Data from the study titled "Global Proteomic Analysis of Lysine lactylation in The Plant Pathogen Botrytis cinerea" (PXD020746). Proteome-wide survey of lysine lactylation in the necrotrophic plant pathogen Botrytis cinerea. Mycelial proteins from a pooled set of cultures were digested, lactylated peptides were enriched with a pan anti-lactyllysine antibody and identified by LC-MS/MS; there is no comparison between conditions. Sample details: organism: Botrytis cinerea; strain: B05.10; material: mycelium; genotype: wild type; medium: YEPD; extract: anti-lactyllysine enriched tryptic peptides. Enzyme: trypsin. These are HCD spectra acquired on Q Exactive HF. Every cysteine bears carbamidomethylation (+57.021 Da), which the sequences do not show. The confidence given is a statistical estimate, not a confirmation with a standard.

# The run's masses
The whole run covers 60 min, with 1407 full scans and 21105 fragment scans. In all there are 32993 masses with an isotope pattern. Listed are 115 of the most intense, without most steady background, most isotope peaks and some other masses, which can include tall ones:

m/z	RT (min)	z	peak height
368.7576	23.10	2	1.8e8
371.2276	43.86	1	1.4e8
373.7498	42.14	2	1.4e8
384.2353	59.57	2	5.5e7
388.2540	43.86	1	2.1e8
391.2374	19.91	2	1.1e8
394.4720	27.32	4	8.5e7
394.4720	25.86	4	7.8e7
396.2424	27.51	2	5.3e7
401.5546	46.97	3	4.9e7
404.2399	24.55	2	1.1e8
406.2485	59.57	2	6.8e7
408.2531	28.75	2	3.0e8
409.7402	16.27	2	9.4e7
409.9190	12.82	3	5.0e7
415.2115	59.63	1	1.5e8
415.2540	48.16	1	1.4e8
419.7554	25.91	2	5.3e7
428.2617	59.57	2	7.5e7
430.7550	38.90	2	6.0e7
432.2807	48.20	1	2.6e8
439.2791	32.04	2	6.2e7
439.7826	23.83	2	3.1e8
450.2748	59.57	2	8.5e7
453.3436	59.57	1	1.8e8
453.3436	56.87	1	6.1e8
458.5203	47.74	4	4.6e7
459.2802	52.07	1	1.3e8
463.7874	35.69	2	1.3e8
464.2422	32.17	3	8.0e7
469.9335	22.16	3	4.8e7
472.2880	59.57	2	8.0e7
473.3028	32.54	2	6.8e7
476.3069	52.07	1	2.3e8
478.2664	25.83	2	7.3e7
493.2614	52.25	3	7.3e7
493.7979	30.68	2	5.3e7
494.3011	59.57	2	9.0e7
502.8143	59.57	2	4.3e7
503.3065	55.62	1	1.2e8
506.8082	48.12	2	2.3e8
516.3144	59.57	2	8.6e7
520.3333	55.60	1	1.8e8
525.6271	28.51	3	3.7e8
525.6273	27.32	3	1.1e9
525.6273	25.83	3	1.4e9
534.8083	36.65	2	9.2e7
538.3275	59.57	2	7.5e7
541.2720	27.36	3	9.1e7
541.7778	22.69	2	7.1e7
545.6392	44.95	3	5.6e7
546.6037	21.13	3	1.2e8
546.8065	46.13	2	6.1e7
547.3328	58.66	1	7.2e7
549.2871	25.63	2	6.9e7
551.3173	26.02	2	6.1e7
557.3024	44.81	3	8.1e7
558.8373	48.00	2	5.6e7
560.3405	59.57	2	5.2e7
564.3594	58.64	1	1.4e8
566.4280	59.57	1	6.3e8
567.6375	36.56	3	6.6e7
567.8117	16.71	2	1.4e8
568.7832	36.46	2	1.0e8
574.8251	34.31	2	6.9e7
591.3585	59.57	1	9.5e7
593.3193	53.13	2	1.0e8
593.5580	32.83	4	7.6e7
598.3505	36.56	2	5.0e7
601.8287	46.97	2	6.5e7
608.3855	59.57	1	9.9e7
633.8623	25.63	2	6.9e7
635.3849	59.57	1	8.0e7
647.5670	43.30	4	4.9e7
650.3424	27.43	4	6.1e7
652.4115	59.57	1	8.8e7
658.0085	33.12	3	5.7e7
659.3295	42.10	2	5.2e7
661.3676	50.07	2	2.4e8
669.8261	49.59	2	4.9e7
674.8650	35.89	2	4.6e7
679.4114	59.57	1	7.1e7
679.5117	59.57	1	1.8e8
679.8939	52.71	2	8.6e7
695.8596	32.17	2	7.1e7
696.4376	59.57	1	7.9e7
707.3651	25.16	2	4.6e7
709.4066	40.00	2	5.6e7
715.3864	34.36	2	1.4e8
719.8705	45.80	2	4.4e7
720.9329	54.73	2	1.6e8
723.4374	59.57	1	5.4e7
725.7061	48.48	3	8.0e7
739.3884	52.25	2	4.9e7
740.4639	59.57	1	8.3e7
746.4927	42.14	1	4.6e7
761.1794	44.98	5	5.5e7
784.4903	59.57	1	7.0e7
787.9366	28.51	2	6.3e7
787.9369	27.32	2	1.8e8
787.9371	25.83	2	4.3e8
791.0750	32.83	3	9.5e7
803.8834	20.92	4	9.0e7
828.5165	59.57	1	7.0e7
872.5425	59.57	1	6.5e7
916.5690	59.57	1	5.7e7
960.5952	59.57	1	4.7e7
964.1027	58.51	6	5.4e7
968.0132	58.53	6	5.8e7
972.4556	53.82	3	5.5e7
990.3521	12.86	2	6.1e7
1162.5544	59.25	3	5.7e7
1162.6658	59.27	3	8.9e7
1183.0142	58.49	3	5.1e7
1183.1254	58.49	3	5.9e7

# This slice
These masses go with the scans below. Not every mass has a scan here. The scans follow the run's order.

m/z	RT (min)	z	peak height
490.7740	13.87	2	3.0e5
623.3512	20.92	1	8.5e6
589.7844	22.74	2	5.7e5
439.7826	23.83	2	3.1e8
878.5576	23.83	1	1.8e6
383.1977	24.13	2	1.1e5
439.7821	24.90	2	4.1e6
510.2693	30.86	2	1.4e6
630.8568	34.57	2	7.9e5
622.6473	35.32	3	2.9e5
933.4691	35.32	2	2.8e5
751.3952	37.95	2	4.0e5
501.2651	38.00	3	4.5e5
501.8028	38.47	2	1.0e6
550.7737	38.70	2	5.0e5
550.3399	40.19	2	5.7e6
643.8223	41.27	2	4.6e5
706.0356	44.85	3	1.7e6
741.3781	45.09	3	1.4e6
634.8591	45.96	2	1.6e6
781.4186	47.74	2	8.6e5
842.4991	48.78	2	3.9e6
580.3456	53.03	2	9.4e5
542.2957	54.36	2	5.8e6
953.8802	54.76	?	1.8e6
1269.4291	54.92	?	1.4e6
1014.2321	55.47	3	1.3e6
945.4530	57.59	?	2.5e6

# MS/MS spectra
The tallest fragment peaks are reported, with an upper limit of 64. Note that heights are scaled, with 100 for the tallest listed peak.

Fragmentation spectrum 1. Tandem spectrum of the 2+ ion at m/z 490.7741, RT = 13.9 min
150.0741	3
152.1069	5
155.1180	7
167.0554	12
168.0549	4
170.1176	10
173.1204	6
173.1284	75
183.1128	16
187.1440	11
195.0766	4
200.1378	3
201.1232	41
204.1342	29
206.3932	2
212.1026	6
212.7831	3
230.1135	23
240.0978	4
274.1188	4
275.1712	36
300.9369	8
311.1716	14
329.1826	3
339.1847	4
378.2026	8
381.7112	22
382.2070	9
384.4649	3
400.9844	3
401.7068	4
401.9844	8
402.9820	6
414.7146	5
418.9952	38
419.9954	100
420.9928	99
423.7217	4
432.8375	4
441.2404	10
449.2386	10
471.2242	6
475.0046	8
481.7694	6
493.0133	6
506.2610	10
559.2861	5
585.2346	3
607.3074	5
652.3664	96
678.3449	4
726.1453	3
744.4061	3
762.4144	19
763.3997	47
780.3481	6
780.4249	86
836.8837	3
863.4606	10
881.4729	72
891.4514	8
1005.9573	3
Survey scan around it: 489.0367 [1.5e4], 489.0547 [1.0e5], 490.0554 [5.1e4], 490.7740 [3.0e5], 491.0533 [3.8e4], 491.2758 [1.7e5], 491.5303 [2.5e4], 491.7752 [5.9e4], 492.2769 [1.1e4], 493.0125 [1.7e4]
Peptide matches:
1. VTQYK(hib)AGK | probable
Fragment ions: a2+ 173.1284; b2-H2O+ 183.1128; b2+ 201.1232; y2+ 204.1342; int. TQ-H2O 212.1026; int. TQ 230.1135; y3+ 275.1712; b3-H2O+ 311.1716; b3+ 329.1826; int. YK(hib) 378.2026; y6-NH3++ 382.2070; y7++ 441.2404; int. YK(hib)A 449.2386; precursor-H2O++ 481.7694; int. QYK(hib) 506.2610; int. TQYK(hib) 607.3074; y5+ 652.3664; y6-NH3+ 763.3997; y6+ 780.4249; y7-H2O+ 863.4606; y7+ 881.4729

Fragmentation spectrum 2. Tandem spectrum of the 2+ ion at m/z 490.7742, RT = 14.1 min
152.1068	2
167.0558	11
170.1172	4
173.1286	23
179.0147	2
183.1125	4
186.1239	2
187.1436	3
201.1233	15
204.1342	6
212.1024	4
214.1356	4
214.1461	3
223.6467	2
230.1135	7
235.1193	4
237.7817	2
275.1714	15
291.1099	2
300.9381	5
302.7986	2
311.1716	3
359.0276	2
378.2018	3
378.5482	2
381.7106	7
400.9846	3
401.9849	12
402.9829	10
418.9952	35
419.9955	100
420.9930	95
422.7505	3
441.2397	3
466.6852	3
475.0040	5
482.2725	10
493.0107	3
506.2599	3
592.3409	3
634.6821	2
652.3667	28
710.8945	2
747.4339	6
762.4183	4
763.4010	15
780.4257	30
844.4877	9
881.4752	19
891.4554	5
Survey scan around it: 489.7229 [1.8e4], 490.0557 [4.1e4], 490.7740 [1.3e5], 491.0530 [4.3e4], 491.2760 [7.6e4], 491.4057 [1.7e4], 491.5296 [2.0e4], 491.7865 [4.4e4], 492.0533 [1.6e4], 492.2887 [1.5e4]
Same precursor as scan 1 and at about the same time. Shared peaks include that scan's b2+, y2+, y3+, y5+, y6+, y7+ and y7++.
Peptide matches:
1. VTQYK(hib)AGK | probable
Fragment ions: a2+ 173.1286; b2-H2O+ 183.1125; y2-H2O+ 186.1239; b2+ 201.1233; y2+ 204.1342; y3+ 275.1714; b3-H2O+ 311.1716; y7++ 441.2397; int. QYK(hib) 506.2599; y5+ 652.3667; y6-NH3+ 763.4010; y6+ 780.4257; y7+ 881.4752

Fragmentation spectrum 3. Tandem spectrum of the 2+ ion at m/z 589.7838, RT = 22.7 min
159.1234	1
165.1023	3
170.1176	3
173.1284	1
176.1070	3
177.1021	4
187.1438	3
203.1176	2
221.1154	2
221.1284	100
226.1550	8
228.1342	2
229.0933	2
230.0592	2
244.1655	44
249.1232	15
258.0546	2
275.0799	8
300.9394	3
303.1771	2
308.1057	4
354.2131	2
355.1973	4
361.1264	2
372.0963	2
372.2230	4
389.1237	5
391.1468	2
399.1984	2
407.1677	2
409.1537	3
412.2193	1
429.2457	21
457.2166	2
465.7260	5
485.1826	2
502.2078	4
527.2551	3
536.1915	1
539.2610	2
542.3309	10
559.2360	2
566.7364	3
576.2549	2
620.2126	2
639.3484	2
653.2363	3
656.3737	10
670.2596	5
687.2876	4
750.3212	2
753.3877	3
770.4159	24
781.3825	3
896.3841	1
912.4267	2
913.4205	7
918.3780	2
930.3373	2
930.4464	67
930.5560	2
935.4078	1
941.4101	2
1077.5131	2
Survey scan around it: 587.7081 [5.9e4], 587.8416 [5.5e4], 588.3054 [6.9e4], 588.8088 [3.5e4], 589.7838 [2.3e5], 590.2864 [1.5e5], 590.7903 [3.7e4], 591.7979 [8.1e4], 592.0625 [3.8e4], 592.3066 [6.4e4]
Peptide matches:
1. TFCNNLGQPK | confident
Fragment ions: a2+ 221.1284; y2-H2O+ 226.1550; int. NL 228.1342; int. NN 229.0933; y2+ 244.1655; b2+ 249.1232; int. CN 275.0799; int. FC 308.1057; y3-H2O+ 354.2131; y3-NH3+ 355.1973; y3+ 372.2230; int. CNN 389.1237; b3-H2O+ 391.1468; int. NNLG 399.1984; b3+ 409.1537; y4-NH3+ 412.2193; y4+ 429.2457; y8-NH3++ 457.2166; y8++ 465.7260; int. CNNL 502.2078; int. FCNN 536.1915; y9++ 539.2610; y5+ 542.3309; b5-NH3+ 620.2126; y6-NH3+ 639.3484; y6+ 656.3737; b6+ 750.3212; y7-NH3+ 753.3877; y7+ 770.4159; y8-NH3+ 913.4205; b8-NH3+ 918.3780; y8+ 930.4464; b8+ 935.4078; y9+ 1077.5131

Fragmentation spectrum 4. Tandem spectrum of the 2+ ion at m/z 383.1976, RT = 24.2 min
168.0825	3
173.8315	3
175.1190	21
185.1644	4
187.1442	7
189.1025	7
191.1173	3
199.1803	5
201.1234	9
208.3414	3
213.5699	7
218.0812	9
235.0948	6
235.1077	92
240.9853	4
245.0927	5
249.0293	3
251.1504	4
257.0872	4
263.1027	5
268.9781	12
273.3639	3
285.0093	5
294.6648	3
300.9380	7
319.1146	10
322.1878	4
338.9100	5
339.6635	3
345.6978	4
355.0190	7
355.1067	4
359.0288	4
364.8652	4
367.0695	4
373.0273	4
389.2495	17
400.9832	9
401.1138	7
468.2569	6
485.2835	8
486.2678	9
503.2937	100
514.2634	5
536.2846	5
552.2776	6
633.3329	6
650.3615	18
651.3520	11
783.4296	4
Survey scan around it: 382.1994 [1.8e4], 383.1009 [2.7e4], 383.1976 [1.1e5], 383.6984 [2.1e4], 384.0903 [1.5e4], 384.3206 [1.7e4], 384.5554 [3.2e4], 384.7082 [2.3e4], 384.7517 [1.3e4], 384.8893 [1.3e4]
Peptide matches: unknown

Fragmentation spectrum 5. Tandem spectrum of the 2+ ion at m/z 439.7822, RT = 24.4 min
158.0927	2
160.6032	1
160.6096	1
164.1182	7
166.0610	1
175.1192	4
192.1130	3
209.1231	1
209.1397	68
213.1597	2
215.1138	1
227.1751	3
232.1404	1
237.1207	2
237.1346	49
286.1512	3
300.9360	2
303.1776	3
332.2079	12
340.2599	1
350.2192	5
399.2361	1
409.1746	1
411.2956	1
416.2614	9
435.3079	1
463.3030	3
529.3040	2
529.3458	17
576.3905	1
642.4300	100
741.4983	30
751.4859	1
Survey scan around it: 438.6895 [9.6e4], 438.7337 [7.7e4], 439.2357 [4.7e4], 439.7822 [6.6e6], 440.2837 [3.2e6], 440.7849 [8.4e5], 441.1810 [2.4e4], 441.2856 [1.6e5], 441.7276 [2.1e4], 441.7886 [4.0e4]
Peptide matches:
1. HVLILAGR | confident
Fragment ions: y1-NH3+ 158.0927; y1+ 175.1192; a2+ 209.1397; int. VL 213.1597; y2-NH3+ 215.1138; int. LI 227.1751; y2+ 232.1404; b2+ 237.1346; y3-NH3+ 286.1512; y3+ 303.1776; b3-H2O+ 332.2079; int. LIL 340.2599; b3+ 350.2192; y4-NH3+ 399.2361; int. LILA 411.2956; y4+ 416.2614; a4+ 435.3079; b4+ 463.3030; y5+ 529.3458; b5+ 576.3905; y6+ 642.4300; y7+ 741.4983

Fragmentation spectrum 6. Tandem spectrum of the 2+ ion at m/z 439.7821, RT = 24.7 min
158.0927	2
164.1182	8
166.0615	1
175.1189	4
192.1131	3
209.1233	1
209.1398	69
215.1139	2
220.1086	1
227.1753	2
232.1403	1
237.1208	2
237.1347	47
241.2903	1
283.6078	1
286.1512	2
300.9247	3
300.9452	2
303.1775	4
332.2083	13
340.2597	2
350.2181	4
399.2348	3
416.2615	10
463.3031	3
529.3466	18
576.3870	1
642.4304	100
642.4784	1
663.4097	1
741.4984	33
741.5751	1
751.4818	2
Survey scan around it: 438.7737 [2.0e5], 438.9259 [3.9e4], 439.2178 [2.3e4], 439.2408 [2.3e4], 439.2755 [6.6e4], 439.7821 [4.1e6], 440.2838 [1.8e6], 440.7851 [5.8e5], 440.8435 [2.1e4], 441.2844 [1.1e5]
Same precursor as scan 5 and at about the same time. Recurring here: scan 5's b5+, y1+, y2+, y3+, y4+, y5+, y6+ and y7+.
Peptide matches:
1. HVLILAGR | confident
Fragment ions: y1-NH3+ 158.0927; y1+ 175.1189; a2+ 209.1398; y2-NH3+ 215.1139; int. LI 227.1753; y2+ 232.1403; b2+ 237.1347; y3-NH3+ 286.1512; y3+ 303.1775; b3-H2O+ 332.2083; int. LIL 340.2597; b3+ 350.2181; y4-NH3+ 399.2348; y4+ 416.2615; b4+ 463.3031; y5+ 529.3466; b5+ 576.3870; y6+ 642.4304; y7+ 741.4984

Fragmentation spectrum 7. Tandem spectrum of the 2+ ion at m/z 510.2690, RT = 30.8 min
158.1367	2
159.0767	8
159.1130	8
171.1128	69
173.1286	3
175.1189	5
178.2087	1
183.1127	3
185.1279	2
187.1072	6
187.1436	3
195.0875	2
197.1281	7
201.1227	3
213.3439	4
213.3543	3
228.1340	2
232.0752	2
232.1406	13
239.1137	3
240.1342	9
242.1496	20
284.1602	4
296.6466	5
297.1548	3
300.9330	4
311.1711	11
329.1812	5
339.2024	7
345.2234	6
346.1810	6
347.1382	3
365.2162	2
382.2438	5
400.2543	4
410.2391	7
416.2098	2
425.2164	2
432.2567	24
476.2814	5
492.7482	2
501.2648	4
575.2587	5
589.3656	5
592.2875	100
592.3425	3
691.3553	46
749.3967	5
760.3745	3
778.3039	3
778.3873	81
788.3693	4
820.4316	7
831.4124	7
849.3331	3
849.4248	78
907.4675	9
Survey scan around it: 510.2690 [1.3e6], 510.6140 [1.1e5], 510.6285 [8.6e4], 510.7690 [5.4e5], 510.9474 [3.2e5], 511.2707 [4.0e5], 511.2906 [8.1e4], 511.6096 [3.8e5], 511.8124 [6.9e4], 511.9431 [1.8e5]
Peptide matches:
1. GLASVCSLGR | confident
Fragment ions: int. AS 159.0767; int. SV-CO 159.1130; b2+ 171.1128; int. SL-CO 173.1286; y1+ 175.1189; int. SL-H2O 183.1127; int. LA 185.1279; int. SV 187.1072; int. SL 201.1227; y2+ 232.1406; b3+ 242.1496; y5++ 296.6466; b4-H2O+ 311.1711; b4+ 329.1812; y3+ 345.2234; y6++ 346.1810; int. SVC 347.1382; b5-H2O+ 410.2391; y8-H2O++ 416.2098; y8++ 425.2164; y4+ 432.2567; precursor-H2O++ 501.2648; y5-NH3+ 575.2587; y5+ 592.2875; y6+ 691.3553; y7-H2O+ 760.3745; y7+ 778.3873; y8-H2O+ 831.4124; y8+ 849.4248

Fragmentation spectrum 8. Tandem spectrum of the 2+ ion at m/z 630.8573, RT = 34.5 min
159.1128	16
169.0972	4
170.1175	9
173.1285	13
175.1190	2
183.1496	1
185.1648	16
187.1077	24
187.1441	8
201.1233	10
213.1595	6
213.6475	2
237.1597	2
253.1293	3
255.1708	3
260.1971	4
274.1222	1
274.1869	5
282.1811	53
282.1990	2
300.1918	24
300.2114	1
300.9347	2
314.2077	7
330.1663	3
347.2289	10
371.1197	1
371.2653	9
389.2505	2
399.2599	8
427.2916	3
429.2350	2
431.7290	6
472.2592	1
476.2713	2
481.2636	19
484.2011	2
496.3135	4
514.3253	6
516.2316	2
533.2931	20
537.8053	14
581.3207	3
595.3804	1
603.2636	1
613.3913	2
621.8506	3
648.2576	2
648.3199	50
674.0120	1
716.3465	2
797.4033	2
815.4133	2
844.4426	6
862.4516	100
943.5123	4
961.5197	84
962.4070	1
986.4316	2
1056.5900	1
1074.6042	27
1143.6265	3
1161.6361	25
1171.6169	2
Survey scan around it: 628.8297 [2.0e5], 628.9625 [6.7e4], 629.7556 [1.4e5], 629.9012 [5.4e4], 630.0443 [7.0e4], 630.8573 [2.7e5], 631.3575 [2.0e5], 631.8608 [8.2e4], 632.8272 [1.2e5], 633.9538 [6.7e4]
Peptide matches:
1. VSIVK(hib)DGESIK | probable
Fragment ions: a2+ 159.1128; b2-H2O+ 169.0972; int. SI-CO 173.1285; int. IV-CO 185.1648; b2+ 187.1077; int. SI 201.1233; int. IV 213.1595; y2+ 260.1971; b3-H2O+ 282.1811; b3+ 300.1918; int. VK(hib) 314.2077; int. K(hib)D 330.1663; y3+ 347.2289; a4+ 371.2653; b4+ 399.2599; int. IVK(hib) 427.2916; int. VK(hib)D 429.2350; y7++ 431.7290; y8-H2O++ 472.2592; y4+ 476.2713; y8++ 481.2636; int. SIVK(hib) 514.3253; int. K(hib)DGE 516.2316; y5+ 533.2931; y9++ 537.8053; y10++ 581.3207; b5-H2O+ 595.3804; b5+ 613.3913; precursor-H2O++ 621.8506; y6+ 648.3199; y7-H2O+ 844.4426; y7+ 862.4516; y8-H2O+ 943.5123; y8+ 961.5197; y9-H2O+ 1056.5900; y9+ 1074.6042; y10-H2O+ 1143.6265; y10+ 1161.6361

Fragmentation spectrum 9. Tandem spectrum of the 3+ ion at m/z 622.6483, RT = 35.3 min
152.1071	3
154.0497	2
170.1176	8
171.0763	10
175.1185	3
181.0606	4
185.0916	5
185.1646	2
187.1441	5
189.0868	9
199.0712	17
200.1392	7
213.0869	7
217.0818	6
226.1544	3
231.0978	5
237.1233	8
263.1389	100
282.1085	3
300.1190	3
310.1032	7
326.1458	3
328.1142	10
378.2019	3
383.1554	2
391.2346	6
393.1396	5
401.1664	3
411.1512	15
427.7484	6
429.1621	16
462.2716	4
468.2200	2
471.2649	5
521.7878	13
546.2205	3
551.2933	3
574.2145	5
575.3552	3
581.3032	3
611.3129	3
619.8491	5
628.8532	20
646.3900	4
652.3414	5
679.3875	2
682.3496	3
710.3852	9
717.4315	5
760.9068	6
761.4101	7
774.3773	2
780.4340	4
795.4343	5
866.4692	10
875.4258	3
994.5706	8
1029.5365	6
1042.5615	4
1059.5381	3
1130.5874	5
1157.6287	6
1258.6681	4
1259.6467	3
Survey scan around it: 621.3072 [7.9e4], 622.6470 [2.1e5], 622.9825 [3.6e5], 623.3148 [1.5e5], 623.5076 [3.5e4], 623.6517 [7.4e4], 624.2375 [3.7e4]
Peptide matches:
1. ESETYK(hib)TSHAALAKPF | probable
Fragment ions: a2+ 189.0868; b2-H2O+ 199.0712; int. AK 200.1392; int. ET-H2O 213.0869; b2+ 217.0818; int. KP 226.1544; int. ET 231.0978; y2+ 263.1389; int. TSH 326.1458; b3-H2O+ 328.1142; int. YK(hib) 378.2019; y3+ 391.2346; y8++ 427.7484; b4-H2O+ 429.1621; y4+ 462.2716; y9++ 471.2649; y10++ 521.7878; y5+ 575.3552; y11-H2O++ 619.8491; y11++ 628.8532; y6+ 646.3900; y12++ 710.3852; y7+ 717.4315; y13++ 760.9068; y13++ 13C 761.4101; y10+ 1042.5615

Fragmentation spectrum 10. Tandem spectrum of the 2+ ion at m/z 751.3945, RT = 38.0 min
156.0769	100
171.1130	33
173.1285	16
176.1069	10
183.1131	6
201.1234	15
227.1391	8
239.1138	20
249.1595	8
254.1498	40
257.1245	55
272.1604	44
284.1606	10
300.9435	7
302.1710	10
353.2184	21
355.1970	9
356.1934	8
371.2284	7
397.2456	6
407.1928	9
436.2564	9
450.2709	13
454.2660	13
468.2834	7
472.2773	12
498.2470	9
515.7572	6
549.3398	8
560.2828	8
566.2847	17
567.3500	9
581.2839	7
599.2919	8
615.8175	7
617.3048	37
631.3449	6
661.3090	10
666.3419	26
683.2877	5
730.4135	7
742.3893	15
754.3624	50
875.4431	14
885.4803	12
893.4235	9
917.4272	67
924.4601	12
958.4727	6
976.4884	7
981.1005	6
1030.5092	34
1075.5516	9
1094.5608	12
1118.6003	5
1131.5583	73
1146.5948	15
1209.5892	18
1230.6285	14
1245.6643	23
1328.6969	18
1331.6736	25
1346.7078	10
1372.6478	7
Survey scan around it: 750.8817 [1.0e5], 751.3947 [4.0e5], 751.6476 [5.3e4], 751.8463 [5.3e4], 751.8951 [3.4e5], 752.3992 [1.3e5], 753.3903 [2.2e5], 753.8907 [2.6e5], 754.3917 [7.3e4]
Peptide matches:
1. AVTVTLYHGGFVTH | confident
Fragment ions: y1+ 156.0769; b2+ 171.1130; int. VT-CO 173.1285; int. VT-H2O 183.1131; int. VT 201.1234; y2-H2O+ 239.1138; b3-H2O+ 254.1498; y2+ 257.1245; b3+ 272.1604; int. TVT-H2O 284.1606; int. TVT 302.1710; b4-H2O+ 353.2184; y3+ 356.1934; b4+ 371.2284; b5-H2O+ 454.2660; b5+ 472.2773; y9++ 515.7572; y5+ 560.2828; y10++ 566.2847; b6-H2O+ 567.3500; y6-H2O+ 599.2919; y11++ 615.8175; y6+ 617.3048; y12++ 666.3419; b7-H2O+ 730.4135; precursor-H2O++ 742.3893; y7+ 754.3624; b8+ 885.4803; y8+ 917.4272; y9+ 1030.5092; a11+ 1118.6003; y10+ 1131.5583; b11+ 1146.5948; y11+ 1230.6285; b12+ 1245.6643; b13-H2O+ 1328.6969; y12+ 1331.6736; b13+ 1346.7078

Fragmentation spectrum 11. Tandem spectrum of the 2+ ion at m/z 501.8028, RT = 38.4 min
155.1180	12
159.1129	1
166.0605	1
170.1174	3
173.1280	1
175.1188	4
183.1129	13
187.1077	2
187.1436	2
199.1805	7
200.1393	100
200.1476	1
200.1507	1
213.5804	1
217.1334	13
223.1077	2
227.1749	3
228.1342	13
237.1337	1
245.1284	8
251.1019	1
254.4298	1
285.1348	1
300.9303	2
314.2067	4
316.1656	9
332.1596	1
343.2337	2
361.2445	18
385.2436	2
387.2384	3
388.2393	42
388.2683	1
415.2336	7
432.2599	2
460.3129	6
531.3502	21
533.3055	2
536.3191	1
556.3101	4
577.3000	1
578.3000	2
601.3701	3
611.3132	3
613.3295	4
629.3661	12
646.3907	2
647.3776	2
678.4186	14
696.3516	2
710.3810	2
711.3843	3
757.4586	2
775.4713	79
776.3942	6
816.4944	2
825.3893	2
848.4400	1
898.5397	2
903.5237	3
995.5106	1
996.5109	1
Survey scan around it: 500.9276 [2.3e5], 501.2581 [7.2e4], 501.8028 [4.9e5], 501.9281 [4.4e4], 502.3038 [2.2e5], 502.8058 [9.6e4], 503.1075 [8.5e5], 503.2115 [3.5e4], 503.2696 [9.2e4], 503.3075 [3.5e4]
Peptide matches:
1. NIPFAVK(hib)K | likely
2. NIPFAVKK(hib) | unlikely
Fragment ions (first sequence): a2+ 200.1393; int. PF-CO 217.1334; b2+ 228.1342; int. PF 245.1284; int. VK(hib) 314.2067; int. PFA 316.1656; y2-H2O+ 343.2337; y2+ 361.2445; int. AVK(hib) 385.2436; y6++ 388.2393; int. PFAV 415.2336; y3+ 460.3129; y4+ 531.3502; int. PFAVK(hib) 629.3661; y5+ 678.4186; y6+ 775.4713

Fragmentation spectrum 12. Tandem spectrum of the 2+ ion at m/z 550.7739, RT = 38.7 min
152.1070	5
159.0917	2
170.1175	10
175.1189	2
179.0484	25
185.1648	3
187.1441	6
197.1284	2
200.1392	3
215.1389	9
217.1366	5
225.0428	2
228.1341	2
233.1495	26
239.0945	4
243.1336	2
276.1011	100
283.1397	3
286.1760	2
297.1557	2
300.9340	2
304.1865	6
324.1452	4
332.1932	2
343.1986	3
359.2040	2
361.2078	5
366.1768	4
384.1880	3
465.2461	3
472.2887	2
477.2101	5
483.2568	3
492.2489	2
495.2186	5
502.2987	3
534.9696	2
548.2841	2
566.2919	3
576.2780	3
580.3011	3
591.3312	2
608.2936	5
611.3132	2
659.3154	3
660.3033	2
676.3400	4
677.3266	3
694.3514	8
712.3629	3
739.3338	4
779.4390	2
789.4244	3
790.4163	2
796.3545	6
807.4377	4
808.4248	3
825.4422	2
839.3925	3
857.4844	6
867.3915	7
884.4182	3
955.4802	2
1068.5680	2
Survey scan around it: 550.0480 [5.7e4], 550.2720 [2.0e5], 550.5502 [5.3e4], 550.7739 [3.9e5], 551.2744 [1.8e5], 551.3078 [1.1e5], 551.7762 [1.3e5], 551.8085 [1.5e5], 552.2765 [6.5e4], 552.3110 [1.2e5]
Peptide matches:
1. QPANTVTIPC | confident
Fragment ions: y1+ 179.0484; int. TI-CO 187.1441; int. TI-H2O 197.1284; int. TI 215.1389; y2+ 276.1011; int. PAN 283.1397; b3+ 297.1557; int. PANT 384.1880; int. PANTV 483.2568; b5-NH3+ 495.2186; b6+ 611.3132; b7-H2O+ 694.3514; b7+ 712.3629; b8-H2O+ 807.4377; b8-NH3+ 808.4248; b8+ 825.4422

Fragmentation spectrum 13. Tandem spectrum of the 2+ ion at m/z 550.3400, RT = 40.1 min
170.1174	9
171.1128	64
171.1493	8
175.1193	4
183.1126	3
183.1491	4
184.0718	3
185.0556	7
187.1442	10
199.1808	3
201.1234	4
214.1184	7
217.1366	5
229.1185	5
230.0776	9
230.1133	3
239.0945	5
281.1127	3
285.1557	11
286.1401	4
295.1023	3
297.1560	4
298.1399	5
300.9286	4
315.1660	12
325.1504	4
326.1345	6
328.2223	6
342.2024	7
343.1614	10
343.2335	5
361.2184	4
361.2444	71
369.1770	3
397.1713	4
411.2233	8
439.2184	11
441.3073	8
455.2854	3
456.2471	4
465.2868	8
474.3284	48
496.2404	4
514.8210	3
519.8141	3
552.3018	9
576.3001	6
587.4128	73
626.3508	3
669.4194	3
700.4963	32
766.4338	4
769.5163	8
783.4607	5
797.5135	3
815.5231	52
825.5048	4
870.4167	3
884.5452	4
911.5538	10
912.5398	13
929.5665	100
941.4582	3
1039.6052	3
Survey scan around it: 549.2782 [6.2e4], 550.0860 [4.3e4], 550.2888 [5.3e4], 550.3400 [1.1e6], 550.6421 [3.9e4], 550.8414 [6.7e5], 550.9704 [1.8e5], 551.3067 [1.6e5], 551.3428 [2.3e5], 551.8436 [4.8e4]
Peptide matches:
1. AVNDLLIK(hib)K | likely
2. AVNDLLIKK(hib) | unlikely
Fragment ions (first sequence): b2+ 171.1128; int. DL-CO 201.1234; int. VN 214.1184; int. DL 229.1185; int. ND 230.0776; b3+ 285.1557; int. IK(hib) 328.2223; int. DLL 342.2024; int. NDL 343.1614; y2-H2O+ 343.2335; y2+ 361.2444; int. LIK(hib) 441.3073; int. DLLI 455.2854; int. NDLL 456.2471; y7++ 465.2868; y3+ 474.3284; b5-NH3+ 496.2404; y8++ 514.8210; y4+ 587.4128; b6+ 626.3508; y5+ 700.4963; y6-H2O+ 797.5135; y6+ 815.5231; y7-H2O+ 911.5538; y7-NH3+ 912.5398; y7+ 929.5665

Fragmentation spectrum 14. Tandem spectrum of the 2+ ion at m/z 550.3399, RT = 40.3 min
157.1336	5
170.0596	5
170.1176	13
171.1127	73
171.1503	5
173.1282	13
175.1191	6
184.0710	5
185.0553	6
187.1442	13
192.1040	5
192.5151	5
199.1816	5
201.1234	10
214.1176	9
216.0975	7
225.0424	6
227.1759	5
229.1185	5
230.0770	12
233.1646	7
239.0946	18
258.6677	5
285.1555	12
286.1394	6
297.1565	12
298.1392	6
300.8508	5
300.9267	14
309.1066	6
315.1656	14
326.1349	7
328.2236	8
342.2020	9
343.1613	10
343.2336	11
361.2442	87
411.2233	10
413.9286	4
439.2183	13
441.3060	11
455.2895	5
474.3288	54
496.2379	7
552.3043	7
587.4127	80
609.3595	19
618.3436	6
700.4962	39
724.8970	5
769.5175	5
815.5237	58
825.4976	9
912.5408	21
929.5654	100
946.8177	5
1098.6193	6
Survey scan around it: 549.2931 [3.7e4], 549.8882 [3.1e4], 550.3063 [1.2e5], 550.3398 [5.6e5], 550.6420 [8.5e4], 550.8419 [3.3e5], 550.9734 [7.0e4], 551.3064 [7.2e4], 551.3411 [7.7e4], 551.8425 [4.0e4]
Peptide matches:
1. AVNDLLIK(hib)K | likely
2. AVNDLLIKK(hib) | unlikely
Fragment ions (first sequence): b2+ 171.1127; int. LL-CO 199.1816; int. DL-CO 201.1234; int. VN 214.1176; int. LL 227.1759; int. DL 229.1185; int. ND 230.0770; b3+ 285.1555; int. IK(hib) 328.2236; int. DLL 342.2020; int. NDL 343.1613; y2-H2O+ 343.2336; y2+ 361.2442; int. LIK(hib) 441.3060; int. DLLI 455.2895; y3+ 474.3288; b5-NH3+ 496.2379; y4+ 587.4127; y5+ 700.4962; y6+ 815.5237; y7-NH3+ 912.5408; y7+ 929.5654

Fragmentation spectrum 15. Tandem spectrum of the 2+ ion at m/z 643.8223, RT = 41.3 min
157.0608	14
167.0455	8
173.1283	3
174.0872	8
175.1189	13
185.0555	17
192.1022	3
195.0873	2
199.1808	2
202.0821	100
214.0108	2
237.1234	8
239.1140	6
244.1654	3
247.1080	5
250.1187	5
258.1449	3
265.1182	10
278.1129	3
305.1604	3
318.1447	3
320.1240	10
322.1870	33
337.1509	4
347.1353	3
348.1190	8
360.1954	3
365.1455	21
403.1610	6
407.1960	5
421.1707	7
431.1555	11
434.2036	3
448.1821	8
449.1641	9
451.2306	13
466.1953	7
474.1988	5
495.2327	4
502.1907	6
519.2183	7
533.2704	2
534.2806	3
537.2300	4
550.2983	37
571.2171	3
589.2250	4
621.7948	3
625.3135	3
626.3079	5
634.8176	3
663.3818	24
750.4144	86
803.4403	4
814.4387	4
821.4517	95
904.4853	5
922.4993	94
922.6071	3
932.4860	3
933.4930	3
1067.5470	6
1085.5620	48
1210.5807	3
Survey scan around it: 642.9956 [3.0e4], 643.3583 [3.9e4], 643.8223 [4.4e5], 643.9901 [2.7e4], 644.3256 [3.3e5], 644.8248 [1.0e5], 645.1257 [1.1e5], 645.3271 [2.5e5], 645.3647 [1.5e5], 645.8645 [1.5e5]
Peptide matches:
1. SNYTASIVEFR | confident
Fragment ions: a2+ 174.0872; y1+ 175.1189; b2-NH3+ 185.0555; b2+ 202.0821; int. YT-CO 237.1234; int. YT-H2O 247.1080; int. NY-CO 250.1187; int. YT 265.1182; int. NY 278.1129; y2-NH3+ 305.1604; y2+ 322.1870; a3+ 337.1509; b3-H2O+ 347.1353; b3-NH3+ 348.1190; b3+ 365.1455; y3-NH3+ 434.2036; b4-H2O+ 448.1821; b4-NH3+ 449.1641; y3+ 451.2306; b4+ 466.1953; b5-H2O+ 519.2183; y4-NH3+ 533.2704; y9-H2O++ 534.2806; b5+ 537.2300; y4+ 550.2983; precursor-H2O++ 634.8176; y5+ 663.3818; y6+ 750.4144; y7-H2O+ 803.4403; y7+ 821.4517; y8-H2O+ 904.4853; y8+ 922.4993; y9-H2O+ 1067.5470; y9+ 1085.5620

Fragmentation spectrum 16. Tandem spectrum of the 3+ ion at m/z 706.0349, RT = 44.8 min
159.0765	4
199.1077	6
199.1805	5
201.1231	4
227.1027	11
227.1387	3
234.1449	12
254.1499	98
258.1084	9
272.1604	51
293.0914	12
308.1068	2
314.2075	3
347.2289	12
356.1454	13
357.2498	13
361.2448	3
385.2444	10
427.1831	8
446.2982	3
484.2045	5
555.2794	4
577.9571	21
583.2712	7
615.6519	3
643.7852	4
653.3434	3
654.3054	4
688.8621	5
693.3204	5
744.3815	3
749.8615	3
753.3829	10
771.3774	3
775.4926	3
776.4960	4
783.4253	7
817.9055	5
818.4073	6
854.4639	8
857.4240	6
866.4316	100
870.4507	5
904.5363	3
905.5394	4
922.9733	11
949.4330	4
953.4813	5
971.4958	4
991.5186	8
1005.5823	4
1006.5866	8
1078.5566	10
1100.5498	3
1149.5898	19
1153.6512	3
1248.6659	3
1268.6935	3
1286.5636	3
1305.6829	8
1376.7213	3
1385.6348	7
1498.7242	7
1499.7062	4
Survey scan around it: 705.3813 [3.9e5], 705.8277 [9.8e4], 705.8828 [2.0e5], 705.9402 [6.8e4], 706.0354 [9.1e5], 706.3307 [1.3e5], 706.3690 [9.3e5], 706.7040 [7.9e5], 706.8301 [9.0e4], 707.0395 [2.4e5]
Peptide matches:
1. ASLLPEEAGVASHASSYVLSK | confident
Fragment ions: b2+ 159.0765; int. PE-CO 199.1077; int. SL 201.1231; int. PE 227.1027; y2+ 234.1449; b3-H2O+ 254.1499; int. EAG 258.1084; b3+ 272.1604; int. SLL 314.2075; y3+ 347.2289; int. PEE 356.1454; a4+ 357.2498; b4+ 385.2444; int. PEEA 427.1831; y4+ 446.2982; int. PEEAG 484.2045; int. PEEAGV 583.2712; y18+++ 615.6519; y13++ 653.3434; y14++ 688.8621; y15-H2O++ 744.3815; y15++ 753.3829; y7+ 783.4253; y16++ 817.9055; y16++ 13C 818.4073; y8+ 854.4639; y17-H2O++ 857.4240; y17++ 866.4316; y18++ 922.9733; y9+ 991.5186; y10+ 1078.5566; y11+ 1149.5898; y12+ 1248.6659; y13+ 1305.6829; y14+ 1376.7213

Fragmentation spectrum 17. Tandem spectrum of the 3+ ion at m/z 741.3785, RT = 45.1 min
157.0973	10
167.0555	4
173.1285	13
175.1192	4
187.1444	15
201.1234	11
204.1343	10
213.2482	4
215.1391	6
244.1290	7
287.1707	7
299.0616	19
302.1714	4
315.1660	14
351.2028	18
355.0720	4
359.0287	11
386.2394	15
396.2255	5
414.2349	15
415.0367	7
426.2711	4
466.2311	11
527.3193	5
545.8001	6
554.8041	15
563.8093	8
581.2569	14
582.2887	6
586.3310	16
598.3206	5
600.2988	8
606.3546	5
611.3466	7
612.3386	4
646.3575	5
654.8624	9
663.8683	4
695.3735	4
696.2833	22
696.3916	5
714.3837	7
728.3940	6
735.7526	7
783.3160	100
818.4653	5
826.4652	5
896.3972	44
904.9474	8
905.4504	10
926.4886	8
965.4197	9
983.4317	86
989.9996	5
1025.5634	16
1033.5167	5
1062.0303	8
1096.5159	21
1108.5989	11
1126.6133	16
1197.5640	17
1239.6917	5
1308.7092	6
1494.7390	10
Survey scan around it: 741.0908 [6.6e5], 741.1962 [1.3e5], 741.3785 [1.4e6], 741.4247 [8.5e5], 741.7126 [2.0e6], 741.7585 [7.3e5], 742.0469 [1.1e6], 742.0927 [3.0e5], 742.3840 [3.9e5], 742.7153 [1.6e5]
Peptide matches:
1. VGSGLGEKPTVTLSLSDDDFGK | confident
Fragment ions: b2+ 157.0973; int. TV-CO 173.1285; int. TL-CO 187.1444; int. TV 201.1234; y2+ 204.1343; int. TL 215.1391; b3+ 244.1290; int. TVT 302.1714; int. GEK 315.1660; y3+ 351.2028; a5+ 386.2394; b5-H2O+ 396.2255; b5+ 414.2349; int. KPTV 426.2711; y4+ 466.2311; b12-H2O++ 554.8041; b12++ 563.8093; y5+ 581.2569; b7-H2O+ 582.2887; b7+ 600.2988; b13-H2O++ 611.3466; b14-H2O++ 654.8624; b14++ 663.8683; y6+ 696.2833; b8+ 728.3940; y7+ 783.3160; y8+ 896.3972; y17++ 904.9474; y17++ 13C 905.4504; b10+ 926.4886; y9-H2O+ 965.4197; y9+ 983.4317; y19++ 989.9996; b11+ 1025.5634; y20++ 1033.5167; y21++ 1062.0303; y10+ 1096.5159; b12-H2O+ 1108.5989; b12+ 1126.6133; y11+ 1197.5640; b13+ 1239.6917; b14-H2O+ 1308.7092; y14+ 1494.7390

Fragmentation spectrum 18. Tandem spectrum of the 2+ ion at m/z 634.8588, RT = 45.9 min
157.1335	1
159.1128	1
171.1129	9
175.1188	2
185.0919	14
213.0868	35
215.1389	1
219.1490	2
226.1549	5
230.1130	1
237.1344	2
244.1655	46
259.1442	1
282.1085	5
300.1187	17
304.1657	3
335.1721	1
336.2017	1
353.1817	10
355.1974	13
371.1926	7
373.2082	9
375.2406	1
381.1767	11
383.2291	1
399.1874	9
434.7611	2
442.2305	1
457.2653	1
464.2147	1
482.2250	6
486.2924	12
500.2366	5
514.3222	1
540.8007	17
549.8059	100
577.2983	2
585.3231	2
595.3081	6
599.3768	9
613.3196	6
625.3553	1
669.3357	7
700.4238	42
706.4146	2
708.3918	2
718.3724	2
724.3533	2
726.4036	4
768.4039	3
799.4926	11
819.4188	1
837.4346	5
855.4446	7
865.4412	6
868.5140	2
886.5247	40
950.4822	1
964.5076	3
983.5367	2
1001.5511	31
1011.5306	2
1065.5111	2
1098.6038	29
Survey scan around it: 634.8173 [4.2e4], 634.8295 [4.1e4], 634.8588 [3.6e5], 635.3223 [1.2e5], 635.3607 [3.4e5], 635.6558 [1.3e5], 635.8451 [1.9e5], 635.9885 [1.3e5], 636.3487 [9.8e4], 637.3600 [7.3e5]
Peptide matches:
1. GLPDSVTIIEPK | confident
Fragment ions: b2+ 171.1129; int. PD-CO 185.0919; int. PD 213.0868; int. TI 215.1389; y2-H2O+ 226.1549; y2+ 244.1655; int. PDS-H2O 282.1085; int. PDS 300.1187; y3-H2O+ 355.1974; y3+ 373.2082; int. PDSV 399.1874; y8-H2O++ 434.7611; int. TIIE 457.2653; y4+ 486.2924; int. PDSVT 500.2366; y10-H2O++ 540.8007; y10++ 549.8059; y5+ 599.3768; int. PDSVTI 613.3196; y6+ 700.4238; y7+ 799.4926; y8-H2O+ 868.5140; y8+ 886.5247; y9-H2O+ 983.5367; y9+ 1001.5511; y10+ 1098.6038
Probable second peptide in the scan: HVVFGEVADDESLM(ox)IVK, charge 3, m/z 635.32; its peaks: b2+ 237.1344; b3+ 336.2017; b6+ 669.3357; y6+ 706.4146; b7+ 768.4039; y8+ 950.4822; y9+ 1065.5111

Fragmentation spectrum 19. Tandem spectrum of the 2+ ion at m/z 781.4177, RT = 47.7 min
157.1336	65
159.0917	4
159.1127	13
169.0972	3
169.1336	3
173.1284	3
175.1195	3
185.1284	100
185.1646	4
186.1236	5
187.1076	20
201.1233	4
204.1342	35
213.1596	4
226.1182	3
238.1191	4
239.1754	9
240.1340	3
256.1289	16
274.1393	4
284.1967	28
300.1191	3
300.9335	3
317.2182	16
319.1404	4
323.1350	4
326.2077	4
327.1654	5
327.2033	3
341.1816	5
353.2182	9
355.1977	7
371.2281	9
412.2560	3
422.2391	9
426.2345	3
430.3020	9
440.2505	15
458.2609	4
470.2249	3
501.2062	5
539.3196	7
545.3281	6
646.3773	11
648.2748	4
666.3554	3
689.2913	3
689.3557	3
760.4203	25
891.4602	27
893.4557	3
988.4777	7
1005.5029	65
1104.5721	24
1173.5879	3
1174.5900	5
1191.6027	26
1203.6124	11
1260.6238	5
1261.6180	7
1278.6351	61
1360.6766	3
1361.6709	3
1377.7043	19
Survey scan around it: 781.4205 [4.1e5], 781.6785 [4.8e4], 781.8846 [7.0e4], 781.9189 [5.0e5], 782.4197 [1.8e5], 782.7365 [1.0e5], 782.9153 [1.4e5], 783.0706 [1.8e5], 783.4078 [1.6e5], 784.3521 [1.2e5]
Peptide matches:
1. AIVSSVNMNTDLLGK | confident
Fragment ions: a2+ 157.1336; b2+ 185.1284; int. IV-CO 185.1646; y2-H2O+ 186.1236; y2-NH3+ 187.1076; y2+ 204.1342; int. IV 213.1596; int. VSS-H2O 256.1289; int. VSS 274.1393; b3+ 284.1967; y3+ 317.2182; b4-H2O+ 353.2182; b4+ 371.2281; y4+ 430.3020; b5-H2O+ 440.2505; b5+ 458.2609; b6-H2O+ 539.3196; y5+ 545.3281; y6+ 646.3773; y13++ 689.3557; y7+ 760.4203; y8+ 891.4602; y9-NH3+ 988.4777; y9+ 1005.5029; y10+ 1104.5721; y11-H2O+ 1173.5879; y11+ 1191.6027; y12-H2O+ 1260.6238; y12-NH3+ 1261.6180; y12+ 1278.6351; y13-NH3+ 1360.6766; y13-NH3+ 13C 1361.6709; y13+ 1377.7043

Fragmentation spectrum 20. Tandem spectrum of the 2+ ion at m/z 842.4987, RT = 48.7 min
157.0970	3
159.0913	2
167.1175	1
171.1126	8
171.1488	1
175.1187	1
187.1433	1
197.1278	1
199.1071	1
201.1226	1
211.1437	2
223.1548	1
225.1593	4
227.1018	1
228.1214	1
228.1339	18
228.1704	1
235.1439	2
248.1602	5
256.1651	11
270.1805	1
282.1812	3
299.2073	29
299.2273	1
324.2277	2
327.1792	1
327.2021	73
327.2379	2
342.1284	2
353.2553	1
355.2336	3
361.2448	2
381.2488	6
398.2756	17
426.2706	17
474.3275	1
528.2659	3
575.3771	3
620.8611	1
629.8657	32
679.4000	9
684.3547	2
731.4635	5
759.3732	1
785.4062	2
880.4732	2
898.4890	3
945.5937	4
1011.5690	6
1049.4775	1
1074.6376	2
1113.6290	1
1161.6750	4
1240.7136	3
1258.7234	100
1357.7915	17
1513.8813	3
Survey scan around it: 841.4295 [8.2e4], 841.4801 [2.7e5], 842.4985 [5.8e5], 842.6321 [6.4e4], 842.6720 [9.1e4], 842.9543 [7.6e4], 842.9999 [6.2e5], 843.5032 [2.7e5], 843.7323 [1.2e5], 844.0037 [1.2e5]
Peptide matches:
1. AVGVVPSEK(hib)GVTLITK | probable
Fragment ions: int. VG 157.0970; b2+ 171.1126; int. VP 197.1278; int. VT 201.1226; b3+ 228.1339; y2+ 248.1602; int. VGV 256.1651; a4+ 299.2073; b4+ 327.2021; int. VGVV 355.2336; y3+ 361.2448; a5+ 398.2756; b5+ 426.2706; y4+ 474.3275; int. PSEK(hib) 528.2659; y5+ 575.3771; y11-H2O++ 620.8611; y11++ 629.8657; y12++ 679.4000; int. PSEK(hib)GV 684.3547; y7+ 731.4635; y8+ 945.5937; y9+ 1074.6376; y10+ 1161.6750; y11-H2O+ 1240.7136; y11+ 1258.7234; y12+ 1357.7915; y14+ 1513.8813

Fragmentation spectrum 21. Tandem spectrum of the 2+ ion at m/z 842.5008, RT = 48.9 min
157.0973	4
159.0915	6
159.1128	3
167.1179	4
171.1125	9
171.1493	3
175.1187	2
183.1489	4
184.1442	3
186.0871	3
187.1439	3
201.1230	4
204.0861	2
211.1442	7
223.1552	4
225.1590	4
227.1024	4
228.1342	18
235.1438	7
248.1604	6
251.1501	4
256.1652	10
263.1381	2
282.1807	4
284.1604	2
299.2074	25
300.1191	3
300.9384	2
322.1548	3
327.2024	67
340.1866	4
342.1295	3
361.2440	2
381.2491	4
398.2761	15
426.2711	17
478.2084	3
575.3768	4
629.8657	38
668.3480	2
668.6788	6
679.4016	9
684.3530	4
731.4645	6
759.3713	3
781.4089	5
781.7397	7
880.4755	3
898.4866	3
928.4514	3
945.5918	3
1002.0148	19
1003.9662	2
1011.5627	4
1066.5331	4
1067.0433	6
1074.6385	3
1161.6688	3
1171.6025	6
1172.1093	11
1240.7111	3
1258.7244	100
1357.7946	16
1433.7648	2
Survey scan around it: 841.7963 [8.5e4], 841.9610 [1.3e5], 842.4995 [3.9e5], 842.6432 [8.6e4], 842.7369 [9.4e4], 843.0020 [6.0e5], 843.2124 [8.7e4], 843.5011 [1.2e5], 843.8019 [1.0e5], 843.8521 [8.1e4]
Same precursor as scan 20 and at about the same time. Recurring here: scan 20's y7+, y8+, y9+, y10+, y11+, y11++, y12+ and y12++.
Peptide matches:
1. AVGVVPSEK(hib)GVTLITK | probable
Fragment ions: int. VG 157.0973; b2+ 171.1125; int. VT 201.1230; b3+ 228.1342; y2+ 248.1604; int. VGV 256.1652; int. VPS 284.1604; a4+ 299.2074; b4+ 327.2024; y3+ 361.2440; a5+ 398.2761; b5+ 426.2711; y5+ 575.3768; y11++ 629.8657; y12++ 679.4016; int. PSEK(hib)GV 684.3530; y7+ 731.4645; y8+ 945.5918; y9+ 1074.6385; y10+ 1161.6688; y11-H2O+ 1240.7111; y11+ 1258.7244; y12+ 1357.7946

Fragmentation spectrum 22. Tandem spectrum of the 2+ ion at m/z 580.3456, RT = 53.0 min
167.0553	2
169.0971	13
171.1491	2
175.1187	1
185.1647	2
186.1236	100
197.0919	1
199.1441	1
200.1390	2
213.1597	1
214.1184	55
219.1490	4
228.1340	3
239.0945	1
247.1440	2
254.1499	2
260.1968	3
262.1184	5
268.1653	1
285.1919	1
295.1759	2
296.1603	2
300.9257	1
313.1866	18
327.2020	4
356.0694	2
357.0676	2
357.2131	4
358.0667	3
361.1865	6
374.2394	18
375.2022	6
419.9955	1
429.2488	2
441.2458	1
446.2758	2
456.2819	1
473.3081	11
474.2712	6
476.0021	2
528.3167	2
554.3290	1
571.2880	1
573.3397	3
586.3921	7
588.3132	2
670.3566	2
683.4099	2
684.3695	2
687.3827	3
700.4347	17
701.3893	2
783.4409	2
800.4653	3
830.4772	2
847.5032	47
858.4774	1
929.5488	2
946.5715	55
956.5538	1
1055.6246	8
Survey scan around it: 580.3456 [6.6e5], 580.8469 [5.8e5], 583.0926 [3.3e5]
Peptide matches:
1. NVVFNLVNLK | confident
Fragment ions: int. VV-CO 171.1491; int. LV-CO 185.1647; a2+ 186.1236; b2-NH3+ 197.0919; int. VV 199.1441; int. NL-CO 200.1390; int. LV 213.1597; b2+ 214.1184; int. VF-CO 219.1490; int. NL 228.1340; int. VF 247.1440; y2+ 260.1968; int. FN 262.1184; a3+ 285.1919; b3-H2O+ 295.1759; b3-NH3+ 296.1603; b3+ 313.1866; int. NLV 327.2020; y3-NH3+ 357.2131; int. VFN 361.1865; y3+ 374.2394; int. FNL 375.2022; int. NLVN 441.2458; y4-NH3+ 456.2819; y4+ 473.3081; int. VFNL 474.2712; y5+ 586.3921; b6-NH3+ 670.3566; y6-NH3+ 683.4099; b6+ 687.3827; y6+ 700.4347; y7-NH3+ 830.4772; y7+ 847.5032; y8-NH3+ 929.5488; y8+ 946.5715

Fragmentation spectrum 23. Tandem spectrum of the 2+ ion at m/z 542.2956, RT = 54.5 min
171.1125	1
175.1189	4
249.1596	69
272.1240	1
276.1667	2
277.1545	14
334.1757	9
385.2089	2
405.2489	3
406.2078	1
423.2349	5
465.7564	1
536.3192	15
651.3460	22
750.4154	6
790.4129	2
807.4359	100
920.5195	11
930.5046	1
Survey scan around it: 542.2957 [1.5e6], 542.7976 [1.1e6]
Peptide matches:
1. YLGVDLFTR | confident
Fragment ions: int. LG 171.1125; y1+ 175.1189; a2+ 249.1596; int. GVD 272.1240; y2+ 276.1667; b2+ 277.1545; b3+ 334.1757; int. LGVD 385.2089; y3-NH3+ 406.2078; y3+ 423.2349; y4+ 536.3192; y5+ 651.3460; y6+ 750.4154; b7-H2O+ 790.4129; y7+ 807.4359; y8+ 920.5195

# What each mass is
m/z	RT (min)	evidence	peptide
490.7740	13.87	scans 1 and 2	VTQYK(hib)AGK
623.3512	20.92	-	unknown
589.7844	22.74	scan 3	TFCNNLGQPK
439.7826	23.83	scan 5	HVLILAGR
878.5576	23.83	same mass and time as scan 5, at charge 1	HVLILAGR
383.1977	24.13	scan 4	unknown
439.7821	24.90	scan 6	HVLILAGR
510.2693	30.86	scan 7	GLASVCSLGR
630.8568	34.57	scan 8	VSIVK(hib)DGESIK
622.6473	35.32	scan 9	ESETYK(hib)TSHAALAKPF
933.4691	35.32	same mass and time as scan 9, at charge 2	ESETYK(hib)TSHAALAKPF
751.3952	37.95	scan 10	AVTVTLYHGGFVTH
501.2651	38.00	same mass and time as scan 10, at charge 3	AVTVTLYHGGFVTH
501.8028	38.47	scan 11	NIPFAVK(hib)K (site uncertain)
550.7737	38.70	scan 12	QPANTVTIPC
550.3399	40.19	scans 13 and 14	AVNDLLIK(hib)K (site uncertain)
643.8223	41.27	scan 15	SNYTASIVEFR
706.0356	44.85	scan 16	ASLLPEEAGVASHASSYVLSK
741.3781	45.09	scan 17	VGSGLGEKPTVTLSLSDDDFGK
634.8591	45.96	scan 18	GLPDSVTIIEPK
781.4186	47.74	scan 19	AIVSSVNMNTDLLGK
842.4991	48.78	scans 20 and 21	AVGVVPSEK(hib)GVTLITK
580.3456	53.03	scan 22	NVVFNLVNLK
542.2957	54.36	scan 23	YLGVDLFTR
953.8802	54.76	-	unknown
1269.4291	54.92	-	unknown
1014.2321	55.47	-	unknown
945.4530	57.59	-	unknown